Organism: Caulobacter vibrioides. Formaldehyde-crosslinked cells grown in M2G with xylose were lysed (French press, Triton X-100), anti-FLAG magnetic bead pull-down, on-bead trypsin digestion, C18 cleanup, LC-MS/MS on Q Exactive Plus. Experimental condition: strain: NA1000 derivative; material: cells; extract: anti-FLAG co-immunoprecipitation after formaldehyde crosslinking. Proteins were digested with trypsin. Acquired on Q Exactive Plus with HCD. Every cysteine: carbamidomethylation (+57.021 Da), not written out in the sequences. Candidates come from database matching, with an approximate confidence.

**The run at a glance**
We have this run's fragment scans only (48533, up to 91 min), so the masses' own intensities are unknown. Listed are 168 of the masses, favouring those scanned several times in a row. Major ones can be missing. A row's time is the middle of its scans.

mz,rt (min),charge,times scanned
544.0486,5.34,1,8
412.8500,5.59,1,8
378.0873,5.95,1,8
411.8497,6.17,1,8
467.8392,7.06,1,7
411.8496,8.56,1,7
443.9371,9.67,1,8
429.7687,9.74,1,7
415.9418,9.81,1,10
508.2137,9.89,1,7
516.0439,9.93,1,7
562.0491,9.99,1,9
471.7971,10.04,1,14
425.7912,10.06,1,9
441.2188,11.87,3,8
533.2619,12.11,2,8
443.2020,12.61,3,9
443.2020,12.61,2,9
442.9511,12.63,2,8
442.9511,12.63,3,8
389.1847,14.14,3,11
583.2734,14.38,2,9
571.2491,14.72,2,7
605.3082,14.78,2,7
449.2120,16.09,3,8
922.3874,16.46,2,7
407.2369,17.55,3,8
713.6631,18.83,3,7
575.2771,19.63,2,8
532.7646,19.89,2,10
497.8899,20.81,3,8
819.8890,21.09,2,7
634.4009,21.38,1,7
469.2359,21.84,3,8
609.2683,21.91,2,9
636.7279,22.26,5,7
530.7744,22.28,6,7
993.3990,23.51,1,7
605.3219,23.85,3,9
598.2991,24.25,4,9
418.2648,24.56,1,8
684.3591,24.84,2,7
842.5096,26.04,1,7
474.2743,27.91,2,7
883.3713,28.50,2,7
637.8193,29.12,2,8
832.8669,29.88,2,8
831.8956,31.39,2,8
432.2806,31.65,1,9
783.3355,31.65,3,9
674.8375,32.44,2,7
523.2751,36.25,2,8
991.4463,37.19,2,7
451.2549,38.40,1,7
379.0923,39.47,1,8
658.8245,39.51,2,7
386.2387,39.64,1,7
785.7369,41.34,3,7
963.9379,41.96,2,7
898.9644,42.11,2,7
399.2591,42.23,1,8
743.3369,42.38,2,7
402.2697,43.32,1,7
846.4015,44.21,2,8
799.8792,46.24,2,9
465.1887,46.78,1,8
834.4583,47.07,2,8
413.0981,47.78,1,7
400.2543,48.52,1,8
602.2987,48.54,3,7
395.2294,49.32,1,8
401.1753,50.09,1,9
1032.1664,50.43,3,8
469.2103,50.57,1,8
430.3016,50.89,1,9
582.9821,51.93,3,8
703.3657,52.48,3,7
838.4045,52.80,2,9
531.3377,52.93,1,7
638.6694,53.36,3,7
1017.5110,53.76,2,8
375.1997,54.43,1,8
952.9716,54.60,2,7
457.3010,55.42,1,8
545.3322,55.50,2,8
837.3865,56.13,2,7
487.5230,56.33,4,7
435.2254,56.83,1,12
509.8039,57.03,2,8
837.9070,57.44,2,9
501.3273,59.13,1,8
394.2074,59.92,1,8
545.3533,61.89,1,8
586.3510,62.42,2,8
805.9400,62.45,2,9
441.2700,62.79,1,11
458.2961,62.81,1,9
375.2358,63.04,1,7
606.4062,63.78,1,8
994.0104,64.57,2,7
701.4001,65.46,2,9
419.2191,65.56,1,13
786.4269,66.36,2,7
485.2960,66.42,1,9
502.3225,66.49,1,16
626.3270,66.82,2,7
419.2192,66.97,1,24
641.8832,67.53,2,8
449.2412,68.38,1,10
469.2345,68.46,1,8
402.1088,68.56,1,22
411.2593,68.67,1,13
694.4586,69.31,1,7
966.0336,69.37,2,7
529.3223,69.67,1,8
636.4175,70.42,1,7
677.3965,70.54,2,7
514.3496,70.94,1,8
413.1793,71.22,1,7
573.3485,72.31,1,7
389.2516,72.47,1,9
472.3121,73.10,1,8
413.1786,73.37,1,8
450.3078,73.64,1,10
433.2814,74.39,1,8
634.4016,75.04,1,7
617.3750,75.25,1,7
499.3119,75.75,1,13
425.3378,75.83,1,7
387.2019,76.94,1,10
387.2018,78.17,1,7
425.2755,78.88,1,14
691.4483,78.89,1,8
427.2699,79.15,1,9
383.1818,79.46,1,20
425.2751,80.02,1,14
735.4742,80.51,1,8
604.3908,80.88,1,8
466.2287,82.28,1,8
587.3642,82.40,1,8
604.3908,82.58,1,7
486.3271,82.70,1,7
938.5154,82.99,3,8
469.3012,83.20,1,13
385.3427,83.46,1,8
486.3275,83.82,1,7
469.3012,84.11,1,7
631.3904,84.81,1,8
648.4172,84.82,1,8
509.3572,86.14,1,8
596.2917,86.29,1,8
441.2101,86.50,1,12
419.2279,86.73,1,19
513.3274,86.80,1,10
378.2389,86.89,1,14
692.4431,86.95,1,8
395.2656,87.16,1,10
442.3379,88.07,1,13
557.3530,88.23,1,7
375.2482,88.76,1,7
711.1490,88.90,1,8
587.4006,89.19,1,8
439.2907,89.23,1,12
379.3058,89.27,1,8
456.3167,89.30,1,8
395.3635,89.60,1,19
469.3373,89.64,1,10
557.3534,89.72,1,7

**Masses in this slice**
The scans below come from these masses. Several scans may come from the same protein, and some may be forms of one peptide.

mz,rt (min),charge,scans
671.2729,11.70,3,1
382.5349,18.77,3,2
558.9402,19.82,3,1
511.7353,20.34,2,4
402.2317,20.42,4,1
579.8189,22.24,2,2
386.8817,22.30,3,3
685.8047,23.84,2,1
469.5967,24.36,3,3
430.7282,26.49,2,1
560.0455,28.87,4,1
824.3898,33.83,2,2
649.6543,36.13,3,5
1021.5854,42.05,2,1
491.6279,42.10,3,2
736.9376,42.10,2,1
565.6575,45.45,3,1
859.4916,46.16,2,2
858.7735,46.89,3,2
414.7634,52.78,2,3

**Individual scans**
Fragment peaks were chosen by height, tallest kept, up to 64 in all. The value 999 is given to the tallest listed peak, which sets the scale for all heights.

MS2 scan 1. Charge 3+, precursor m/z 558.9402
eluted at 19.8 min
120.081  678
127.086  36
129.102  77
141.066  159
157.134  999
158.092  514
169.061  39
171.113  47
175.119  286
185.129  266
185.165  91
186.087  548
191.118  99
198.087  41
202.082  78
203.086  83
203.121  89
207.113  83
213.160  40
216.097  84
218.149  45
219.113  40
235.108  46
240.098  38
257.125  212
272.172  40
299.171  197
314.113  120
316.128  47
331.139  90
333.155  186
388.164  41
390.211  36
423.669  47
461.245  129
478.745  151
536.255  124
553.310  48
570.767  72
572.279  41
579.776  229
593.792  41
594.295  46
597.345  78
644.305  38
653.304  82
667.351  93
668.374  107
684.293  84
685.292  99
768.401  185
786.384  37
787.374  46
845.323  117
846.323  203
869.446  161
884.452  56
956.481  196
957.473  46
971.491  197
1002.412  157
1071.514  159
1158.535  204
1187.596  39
Best candidate: AINAFSN[Deamidated]STTNSYKR
Conf.: very high
Also possible: none in contention
Source protein: Glutamine synthetase (glnA, A0A0H3C9D7)
Fragment matches: F immonium (120.081), a2 (157.134), y1-NH3 (158.092), y1 (175.119), b2 (185.129), internal-NA (186.087), internal-AF-CO (191.118), internal-TN-H2O (198.087), internal-NS (202.082), internal-FS-CO (207.113), internal-TN (216.097), internal-AF (219.113), internal-FS (235.108), b3 (299.171), internal-NAF (333.155), y8^2 (478.745), y9^2 (536.255), y4 (553.310), y10-H2O^2 (570.767), y10^2 (579.776), y11-H2O^2 (644.305), y11^2 (653.304), y5 (667.351), y6 (768.401), y7 (869.446), y8 (956.481), y9 (1071.514), y10 (1158.535)

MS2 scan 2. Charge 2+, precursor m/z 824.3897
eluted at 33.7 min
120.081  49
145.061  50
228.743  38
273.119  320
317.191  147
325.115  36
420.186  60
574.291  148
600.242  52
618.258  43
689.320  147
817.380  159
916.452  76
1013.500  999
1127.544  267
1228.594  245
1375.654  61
Best candidate: SGQFTNPVQDAADAAR
Conf.: very high
Also possible: none in contention
Source protein: Sec-independent protein translocase protein TatB (tatB, B8GX56)
Fragment matches: F immonium (120.081), b2 (145.061), b3 (273.119), y3 (317.191), b4 (420.186), y6 (574.291), b6-NH3 (618.258), y7 (689.320), y8 (817.380), y9 (916.452), y10 (1013.500), y11 (1127.544), y12 (1228.594), y13 (1375.654)

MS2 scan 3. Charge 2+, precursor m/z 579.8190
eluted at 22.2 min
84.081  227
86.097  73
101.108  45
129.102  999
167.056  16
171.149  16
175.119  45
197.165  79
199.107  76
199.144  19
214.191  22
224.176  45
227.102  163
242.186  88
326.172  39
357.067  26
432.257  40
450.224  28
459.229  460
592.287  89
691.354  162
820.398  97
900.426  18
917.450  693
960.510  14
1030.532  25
Best candidate: KIPEVCGSLR
Conf.: very high
Also possible: none in contention
Source protein: Glutamine synthetase (glnA, A0A0H3C9D7)
Fragment matches: K-NH3 immonium (84.081), L/I immonium (86.097), a1 (101.108), y1 (175.119), internal-PE-CO (199.107), a2 (214.191), b2-H2O (224.176), internal-PE (227.102), b2 (242.186), internal-PEV (326.172), y4 (432.257), y8-H2O^2 (450.224), y8^2 (459.229), y5 (592.287), y6 (691.354), y7 (820.398), y8-NH3 (900.426), y8 (917.450), y9 (1030.532)

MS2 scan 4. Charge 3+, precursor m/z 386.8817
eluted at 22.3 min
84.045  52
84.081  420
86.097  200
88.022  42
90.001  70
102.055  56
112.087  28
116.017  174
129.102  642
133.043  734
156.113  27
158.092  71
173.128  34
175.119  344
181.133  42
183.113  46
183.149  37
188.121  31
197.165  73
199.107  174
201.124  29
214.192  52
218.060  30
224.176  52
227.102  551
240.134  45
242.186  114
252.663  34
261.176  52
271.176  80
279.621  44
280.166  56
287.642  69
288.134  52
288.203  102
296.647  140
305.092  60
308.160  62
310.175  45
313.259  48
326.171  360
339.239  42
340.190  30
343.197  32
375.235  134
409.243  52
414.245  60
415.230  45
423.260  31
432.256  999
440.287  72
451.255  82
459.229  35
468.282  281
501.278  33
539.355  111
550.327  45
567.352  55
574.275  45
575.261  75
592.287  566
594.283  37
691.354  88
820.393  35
Same neutral mass as scan 3, in a different charge state and at about the same time. Recurring here: scan 3's b2, y1, y4, y5, y6, y7 and y8^2.
Best candidate: KIPEVCGSLR
Conf.: very high
Also possible: none in contention
Source protein: Glutamine synthetase (glnA, A0A0H3C9D7)
Fragment matches: E-H2O immonium (84.045), K-NH3 immonium (84.081), L/I immonium (86.097), E immonium (102.055), R-NH3 immonium (112.087), C(cam) immonium (133.043), y1-NH3 (158.092), internal-SL-CO (173.128), y1 (175.119), internal-SL-H2O (183.113), y3^2 (188.121), internal-PE-CO (199.107), internal-SL (201.124), a2 (214.192), internal-CG (218.060), b2-H2O (224.176), internal-PE (227.102), b2 (242.186), y2-NH3 (271.176), y5-H2O^2 (287.642), y5-NH3^2 (288.134), y2 (288.203), y5^2 (296.647), internal-CGS (305.092), internal-PEV-H2O (308.160), internal-PEV (326.171), b3 (339.239), y3 (375.235), y4-H2O (414.245), y4-NH3 (415.230), y4 (432.256), a4 (440.287), b4-NH3 (451.255), y8^2 (459.229), b4 (468.282), a5 (539.355), b5-NH3 (550.327), b5 (567.352), y5-H2O (574.275), y5-NH3 (575.261), y5 (592.287), y6 (691.354), y7 (820.393)

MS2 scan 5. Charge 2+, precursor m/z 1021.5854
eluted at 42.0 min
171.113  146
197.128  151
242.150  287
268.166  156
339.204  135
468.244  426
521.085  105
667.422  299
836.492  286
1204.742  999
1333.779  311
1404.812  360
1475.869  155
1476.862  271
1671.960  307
Best candidate: AVAEPVAAEPVLVEPVKAPR
Conf.: high
Also possible: none in contention
Source protein: Sec-independent protein translocase protein TatB (tatB, B8GX56)
Fragment matches: b2 (171.113), internal-PV (197.128), b3 (242.150), internal-PVA (268.166), internal-PVAA (339.204), b5 (468.244), y6 (667.422), y16^2 (836.492), y11 (1204.742), y12 (1333.779), y13 (1404.812), y14 (1475.869), y14 iso1 (1476.862), y16 (1671.960)

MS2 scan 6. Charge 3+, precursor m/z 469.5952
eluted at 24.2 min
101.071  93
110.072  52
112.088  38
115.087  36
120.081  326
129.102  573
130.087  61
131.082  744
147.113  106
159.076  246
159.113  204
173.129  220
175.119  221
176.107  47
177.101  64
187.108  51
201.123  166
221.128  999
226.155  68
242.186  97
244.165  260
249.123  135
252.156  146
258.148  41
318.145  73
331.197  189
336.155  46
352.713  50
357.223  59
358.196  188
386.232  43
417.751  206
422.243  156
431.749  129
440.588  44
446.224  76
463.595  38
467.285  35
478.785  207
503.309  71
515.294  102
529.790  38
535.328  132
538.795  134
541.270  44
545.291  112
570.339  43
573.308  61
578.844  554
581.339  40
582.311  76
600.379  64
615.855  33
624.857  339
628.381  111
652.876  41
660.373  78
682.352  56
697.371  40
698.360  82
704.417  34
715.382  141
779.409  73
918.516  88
Best candidate: SASIRIPHVDSPK
Conf.: very high
Also possible: none in contention
Source protein: Glutamine synthetase (glnA, A0A0H3C9D7)
Fragment matches: H immonium (110.072), R-NH3 immonium (112.088), y1-H2O (129.102), y1-NH3 (130.087), a2 (131.082), y1 (147.113), b2 (159.076), y2-H2O (226.155), y2 (244.165), b5^2 (258.148), y3 (331.197), internal-SIR (357.223), b8^2 (431.749), y12^3 (440.588), y4 (446.224), parent-H2O^3 (463.595), b5 (515.294), b10-H2O^2 (529.790), b10^2 (538.795), y5 (545.291), b11-H2O^2 (573.308), y10^2 (581.339), b11^2 (582.311), a6 (600.379), y11-H2O^2 (615.855), y11^2 (624.857), b6 (628.381), y12^2 (660.373), y6 (682.352), y7 (779.409)

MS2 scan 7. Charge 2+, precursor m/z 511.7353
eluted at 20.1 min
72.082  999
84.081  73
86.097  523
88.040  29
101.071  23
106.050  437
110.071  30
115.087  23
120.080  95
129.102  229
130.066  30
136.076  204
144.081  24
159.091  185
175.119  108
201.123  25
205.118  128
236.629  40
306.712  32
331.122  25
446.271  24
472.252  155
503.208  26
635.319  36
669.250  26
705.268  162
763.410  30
Best candidate: AGDSTASDIVS
Conf.: very high
Also possible: none in contention
Source protein: Sec-independent protein translocase protein TatB (tatB, B8GX56)
Fragment matches: V immonium (72.082), L/I immonium (86.097), y1-H2O (88.040), a2 (101.071), y1 (106.050), y2 (205.118), b4 (331.122), b6 (503.208), b8 (705.268)

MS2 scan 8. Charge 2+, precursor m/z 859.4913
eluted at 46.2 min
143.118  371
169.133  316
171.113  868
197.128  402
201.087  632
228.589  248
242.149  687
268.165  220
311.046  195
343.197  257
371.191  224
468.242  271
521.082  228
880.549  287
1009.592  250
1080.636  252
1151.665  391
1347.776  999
Against scan 5, this peptide measures about 324.19 Da lighter. Recurring here: scan 5's b2, b3 and b5. Moved by the same mass: scan 5's y11 to 880.549 (y8 here), y12 to 1009.592 (y9 here), y13 to 1080.636 (y10 here), y14 to 1151.665 (y11 here), y16 to 1347.776 (y13 here).
Best candidate: AVAEPVAAEPVLVEPVK
Conf.: very high
Also possible: none in contention
Source protein: Sec-independent protein translocase protein TatB (tatB, B8GX56)
Fragment matches: a2 (143.118), internal-PV-CO (169.133), b2 (171.113), internal-PV (197.128), internal-AE (201.087), b3 (242.149), internal-PVA (268.165), a4 (343.197), b4 (371.191), b5 (468.242), y8 (880.549), y9 (1009.592), y10 (1080.636), y11 (1151.665), y13 (1347.776)

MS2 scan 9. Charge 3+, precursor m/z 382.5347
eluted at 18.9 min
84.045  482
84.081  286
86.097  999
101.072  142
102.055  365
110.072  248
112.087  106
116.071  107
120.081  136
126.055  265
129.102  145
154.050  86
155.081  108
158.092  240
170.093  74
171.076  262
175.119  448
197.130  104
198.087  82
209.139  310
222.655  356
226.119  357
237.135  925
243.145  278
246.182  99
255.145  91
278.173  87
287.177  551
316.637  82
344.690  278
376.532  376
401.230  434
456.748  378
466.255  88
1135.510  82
Best candidate: QSELDELRR
Conf.: very high
Also possible: none in contention
Source protein: Sec-independent protein translocase protein TatB (tatB, B8GX56)
Fragment matches: E-H2O immonium (84.045), L/I immonium (86.097), a1 (101.072), E immonium (102.055), R-NH3 immonium (112.087), y1-NH3 (158.092), y1 (175.119), b2-H2O (198.087), y3^2 (222.655), y4-H2O^2 (278.173), y4^2 (287.177), y5^2 (344.690), parent-H2O^3 (376.532), y6^2 (401.230), y7-H2O^2 (456.748)

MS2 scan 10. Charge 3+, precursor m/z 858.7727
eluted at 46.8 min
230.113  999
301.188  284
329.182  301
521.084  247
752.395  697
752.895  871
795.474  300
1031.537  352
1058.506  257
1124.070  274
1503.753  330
Best candidate: TAGVINTDALDPTGPAKDFTISGNAK
Conf.: low
Also possible: none in contention
Source protein: M28-family zinc peptidase (CCNA_03205, A0A0H3CE84), if the peptide is right
Fragment matches: b3 (230.113), a4 (301.188), b4 (329.182), y15^2 (752.395), y15^2 iso1 (752.895), y21-NH3^2 (1058.506), y15 (1503.753)

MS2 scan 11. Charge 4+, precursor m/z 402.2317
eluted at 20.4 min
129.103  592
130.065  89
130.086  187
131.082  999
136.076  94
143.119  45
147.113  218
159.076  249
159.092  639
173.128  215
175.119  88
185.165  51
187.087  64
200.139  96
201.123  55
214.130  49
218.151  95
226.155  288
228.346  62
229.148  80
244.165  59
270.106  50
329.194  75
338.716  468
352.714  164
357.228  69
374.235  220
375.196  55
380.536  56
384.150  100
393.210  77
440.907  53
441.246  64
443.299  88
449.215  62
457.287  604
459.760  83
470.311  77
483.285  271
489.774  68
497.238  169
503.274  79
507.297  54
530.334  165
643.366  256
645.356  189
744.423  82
Relative to scan 6, this peptide measures about 199.13 Da heavier. The peaks in common include scan 6's b2 and y1. Moved by the same mass: that scan's y2 to 443.299 (y4 here), y3 to 530.334 (y5 here), y4 to 645.356 (y6 here), y5 to 744.423 (y7 here).
Best candidate: SASIRIPHVDSPKAK
Conf.: very high
Also possible: none in contention
Source protein: Glutamine synthetase (glnA, A0A0H3C9D7)
Fragment matches: y1-H2O (129.103), y1-NH3 (130.086), a2 (131.082), y1 (147.113), b2 (159.076), y2-H2O (200.139), y2-NH3 (201.123), y2 (218.151), internal-SIR (357.228), y8^2 (441.246), y4 (443.299), internal-PHVD (449.215), internal-SIRI (470.311), y13^3 (483.285), y9^2 (489.774), y5 (530.334), y6 (645.356), y7 (744.423)

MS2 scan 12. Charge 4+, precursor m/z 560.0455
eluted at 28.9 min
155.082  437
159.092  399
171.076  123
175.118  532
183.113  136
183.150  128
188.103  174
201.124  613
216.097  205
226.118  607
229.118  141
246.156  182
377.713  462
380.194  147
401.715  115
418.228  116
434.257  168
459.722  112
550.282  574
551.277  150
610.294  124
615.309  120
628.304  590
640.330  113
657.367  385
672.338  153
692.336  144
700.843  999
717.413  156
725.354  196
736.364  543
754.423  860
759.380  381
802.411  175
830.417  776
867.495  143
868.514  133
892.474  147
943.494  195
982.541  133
Best candidate: IDPGAPADKNLYDLPPREQK
Conf.: high
Also possible: none in contention
Source protein: Glutamine synthetase (glnA, A0A0H3C9D7)
Fragment matches: a2 (201.124), internal-PGA (226.118), b2 (229.118), y6^2 (377.713), y7^2 (434.257), b6 (551.277), y5-NH3 (640.330), y5 (657.367), y6 (754.423), b16-H2O^2 (830.417), y7 (867.495), y15^2 (892.474), y8 (982.541)

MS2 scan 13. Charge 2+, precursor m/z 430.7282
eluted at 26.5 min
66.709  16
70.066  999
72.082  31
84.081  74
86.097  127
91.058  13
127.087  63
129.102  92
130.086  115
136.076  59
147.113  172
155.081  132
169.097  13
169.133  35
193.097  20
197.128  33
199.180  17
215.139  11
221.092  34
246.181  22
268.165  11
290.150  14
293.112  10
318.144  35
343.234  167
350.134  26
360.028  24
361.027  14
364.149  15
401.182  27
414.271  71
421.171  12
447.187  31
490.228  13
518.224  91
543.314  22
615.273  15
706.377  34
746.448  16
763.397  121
Best candidate: PGYEAPVK
Conf.: very high
Also possible: none in contention
Source protein: Glutamine synthetase (glnA, A0A0H3C9D7)
Fragment matches: P immonium (70.066), V immonium (72.082), K-NH3 immonium (84.081), a2 (127.087), y1-H2O (129.102), y1-NH3 (130.086), Y immonium (136.076), y1 (147.113), b2 (155.081), internal-AP (169.097), internal-PV-CO (169.133), internal-GY-CO (193.097), internal-PV (197.128), internal-GY (221.092), y2 (246.181), internal-APV (268.165), a3 (290.150), internal-YE (293.112), b3 (318.144), y3 (343.234), internal-GYE (350.134), internal-YEA (364.149), y4 (414.271), internal-GYEA (421.171), b4 (447.187), a5 (490.228), b5 (518.224), y5 (543.314), b6 (615.273), y6 (706.377), y7 (763.397)

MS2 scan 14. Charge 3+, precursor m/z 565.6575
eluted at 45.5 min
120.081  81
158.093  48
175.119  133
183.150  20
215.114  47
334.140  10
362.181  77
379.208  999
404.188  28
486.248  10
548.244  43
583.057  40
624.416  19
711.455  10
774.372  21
Best candidate: RVVGVLSPIEQLGGDR
Conf.: high
Also possible: none in contention
Source protein: SURF1-like protein (surF1, A0A0H3CD96)
Fragment matches: b2-NH3^2 (120.081), y1-NH3 (158.093), y1 (175.119), y4 (404.188), b6 (624.416), b7 (711.455), y7 (774.372)

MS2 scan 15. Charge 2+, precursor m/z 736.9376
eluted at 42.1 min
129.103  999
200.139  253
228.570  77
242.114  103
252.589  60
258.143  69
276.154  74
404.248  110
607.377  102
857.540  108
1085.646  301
Best candidate: STAKDILNLIKEK
Conf.: high
Also possible: none in contention
Source protein: Glutamine synthetase (glnA, A0A0H3C9D7)
Fragment matches: y1-H2O (129.103), b3-H2O (242.114), y2-H2O (258.143), y2 (276.154), y3 (404.248), y10^2 (607.377), y7 (857.540), y9 (1085.646)

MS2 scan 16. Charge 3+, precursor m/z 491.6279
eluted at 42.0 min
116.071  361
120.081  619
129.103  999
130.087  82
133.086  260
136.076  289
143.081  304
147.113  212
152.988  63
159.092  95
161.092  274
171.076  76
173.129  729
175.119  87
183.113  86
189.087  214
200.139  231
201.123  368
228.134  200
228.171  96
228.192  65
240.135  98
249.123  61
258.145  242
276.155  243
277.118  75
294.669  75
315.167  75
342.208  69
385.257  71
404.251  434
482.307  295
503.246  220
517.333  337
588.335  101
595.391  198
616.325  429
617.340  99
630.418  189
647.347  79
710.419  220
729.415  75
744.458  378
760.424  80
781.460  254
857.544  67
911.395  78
The same neutral mass as scan 15, at another charge and at about the same time. Recurring here: that scan's y2, y3 and y7.
Best candidate: STAKDILNLIKEK
Conf.: very high
Also possible: none in contention
Source protein: Glutamine synthetase (glnA, A0A0H3C9D7)
Fragment matches: y1-H2O (129.103), y1-NH3 (130.087), y1 (147.113), a2 (161.092), b2-H2O (171.076), b2 (189.087), y2-H2O (258.145), y2 (276.155), internal-AKD (315.167), y3 (404.251), b5 (503.246), y4 (517.333), a6 (588.335), b6 (616.325), y5 (630.418), b7 (729.415), y6 (744.458), y7 (857.544)

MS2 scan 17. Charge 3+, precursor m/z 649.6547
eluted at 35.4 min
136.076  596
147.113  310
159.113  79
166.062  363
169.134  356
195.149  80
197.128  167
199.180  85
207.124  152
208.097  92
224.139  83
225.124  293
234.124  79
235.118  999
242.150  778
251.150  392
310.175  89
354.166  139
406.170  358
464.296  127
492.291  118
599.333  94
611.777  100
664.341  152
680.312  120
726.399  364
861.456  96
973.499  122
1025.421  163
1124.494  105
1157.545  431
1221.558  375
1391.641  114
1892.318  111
Best candidate: LQLHPHPVEFEM[Oxidation]YYK
Conf.: very high
Also possible: none in contention
Source protein: Glutamine synthetase (glnA, A0A0H3C9D7)
Fragment matches: Y immonium (136.076), y1 (147.113), internal-PV-CO (169.134), internal-PV (197.128), internal-HP-CO (207.124), b2-H2O (224.139), b2-NH3 (225.124), internal-HP (235.118), b2 (242.150), internal-LH (251.150), y2 (310.175), a4 (464.296), b4 (492.291), b11^2 (664.341), b6 (726.399), y7 (1025.421), y8 (1124.494), y9-CH4SO (1157.545), y9 (1221.558)

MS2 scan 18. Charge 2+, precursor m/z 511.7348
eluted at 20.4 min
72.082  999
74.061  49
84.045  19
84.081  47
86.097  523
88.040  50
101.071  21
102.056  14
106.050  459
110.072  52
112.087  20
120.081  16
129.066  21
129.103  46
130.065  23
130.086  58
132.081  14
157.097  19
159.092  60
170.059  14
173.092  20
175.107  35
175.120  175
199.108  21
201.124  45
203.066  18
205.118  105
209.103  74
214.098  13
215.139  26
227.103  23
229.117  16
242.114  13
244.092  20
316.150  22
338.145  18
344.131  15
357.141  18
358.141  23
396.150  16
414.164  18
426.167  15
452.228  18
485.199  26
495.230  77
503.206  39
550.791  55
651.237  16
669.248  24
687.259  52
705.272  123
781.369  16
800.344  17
Same precursor as scan 7 and at about the same time. Shared peaks include scan 7's b6, b8, y1 and y2.
Best candidate: AGDSTASDIVS
Conf.: very high
Also possible: none in contention
Source protein: Sec-independent protein translocase protein TatB (tatB, B8GX56)
Fragment matches: V immonium (72.082), T immonium (74.061), L/I immonium (86.097), y1-H2O (88.040), a2 (101.071), y1 (106.050), b2 (129.066), internal-TA (173.092), internal-DI-CO (201.124), internal-DS (203.066), y2 (205.118), internal-DI (229.117), b3 (244.092), internal-SDI (316.150), b5-H2O (414.164), b6-H2O (485.199), b6 (503.206), b8-H2O (687.259), b8 (705.272), b9-H2O (800.344)

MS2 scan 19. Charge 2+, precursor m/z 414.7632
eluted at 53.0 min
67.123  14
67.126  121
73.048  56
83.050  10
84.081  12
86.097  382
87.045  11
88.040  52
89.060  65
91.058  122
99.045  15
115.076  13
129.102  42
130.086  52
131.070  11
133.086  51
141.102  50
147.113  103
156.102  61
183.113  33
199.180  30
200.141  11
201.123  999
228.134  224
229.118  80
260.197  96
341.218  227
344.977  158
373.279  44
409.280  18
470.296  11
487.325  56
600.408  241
Best candidate: DILNLIK
Conf.: very high
Also possible: none in contention
Source protein: Glutamine synthetase (glnA, A0A0H3C9D7)
Fragment matches: K-NH3 immonium (84.081), L/I immonium (86.097), a1 (88.040), y1-H2O (129.102), y1-NH3 (130.086), y1 (147.113), internal-LN-CO (200.141), a2 (201.123), internal-LN (228.134), b2 (229.118), y2 (260.197), internal-ILN (341.218), y3 (373.279), y4-NH3 (470.296), y4 (487.325), y5 (600.408)

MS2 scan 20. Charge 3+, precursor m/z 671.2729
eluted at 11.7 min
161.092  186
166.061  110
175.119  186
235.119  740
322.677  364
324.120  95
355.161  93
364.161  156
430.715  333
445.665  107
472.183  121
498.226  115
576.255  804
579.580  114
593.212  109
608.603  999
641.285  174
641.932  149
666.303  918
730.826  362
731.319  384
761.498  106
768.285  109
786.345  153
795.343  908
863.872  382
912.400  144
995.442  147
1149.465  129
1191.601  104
Best candidate: no confident match

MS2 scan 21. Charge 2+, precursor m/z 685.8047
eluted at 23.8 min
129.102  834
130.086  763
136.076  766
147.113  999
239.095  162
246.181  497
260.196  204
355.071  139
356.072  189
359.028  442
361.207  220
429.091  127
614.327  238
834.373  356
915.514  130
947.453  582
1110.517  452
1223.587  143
Best candidate: NWDDFKGM[Oxidation]DVK
Conf.: high
Also possible: none in contention
Source protein: M28-family zinc peptidase (CCNA_03205, A0A0H3CE84)
Fragment matches: y1-H2O (129.102), y1-NH3 (130.086), y1 (147.113), y2 (246.181), y3 (361.207)

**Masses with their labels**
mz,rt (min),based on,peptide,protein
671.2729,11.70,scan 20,unassigned,-
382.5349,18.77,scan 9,QSELDELRR,tatB
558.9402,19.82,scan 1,AINAFSN[Deamidated]STTNSYKR,glnA
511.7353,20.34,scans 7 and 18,AGDSTASDIVS,tatB
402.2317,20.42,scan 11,SASIRIPHVDSPKAK,glnA
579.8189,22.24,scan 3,KIPEVCGSLR,glnA
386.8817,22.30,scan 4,KIPEVCGSLR,glnA
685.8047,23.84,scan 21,NWDDFKGM[Oxidation]DVK,M28-family zinc peptidase (A0A0H3CE84)
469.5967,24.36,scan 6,SASIRIPHVDSPK,glnA
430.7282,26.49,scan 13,PGYEAPVK,glnA
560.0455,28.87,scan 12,IDPGAPADKNLYDLPPREQK,glnA
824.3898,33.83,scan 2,SGQFTNPVQDAADAAR,tatB
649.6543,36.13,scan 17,LQLHPHPVEFEM[Oxidation]YYK,glnA
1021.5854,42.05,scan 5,AVAEPVAAEPVLVEPVKAPR,tatB
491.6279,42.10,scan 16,STAKDILNLIKEK,glnA
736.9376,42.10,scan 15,STAKDILNLIKEK,glnA
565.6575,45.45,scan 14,RVVGVLSPIEQLGGDR,surF1
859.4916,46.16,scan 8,AVAEPVAAEPVLVEPVK,tatB
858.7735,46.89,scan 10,TAGVINTDALDPTGPAKDFTISGNAK (uncertain),"M28-family zinc peptidase (A0A0H3CE84), if the peptide is right"
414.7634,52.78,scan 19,DILNLIK,glnA

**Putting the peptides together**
- Scans 1, 3, 4, 6, 11, 12, 13, 15, 16, 17 and 19: 9 peptides of Glutamine synthetase (glnA, A0A0H3C9D7). These scans cover residues 2-14, 308-322, 325-332, 341-355, 387-416 and 454-468 of its 469 residues.
- Scans 2, 5, 7, 8, 9 and 18: 5 peptides of Sec-independent protein translocase protein TatB (tatB, B8GX56). These scans cover residues 57-65, 72-87, 144-163 and 190-200 of its 200 residues.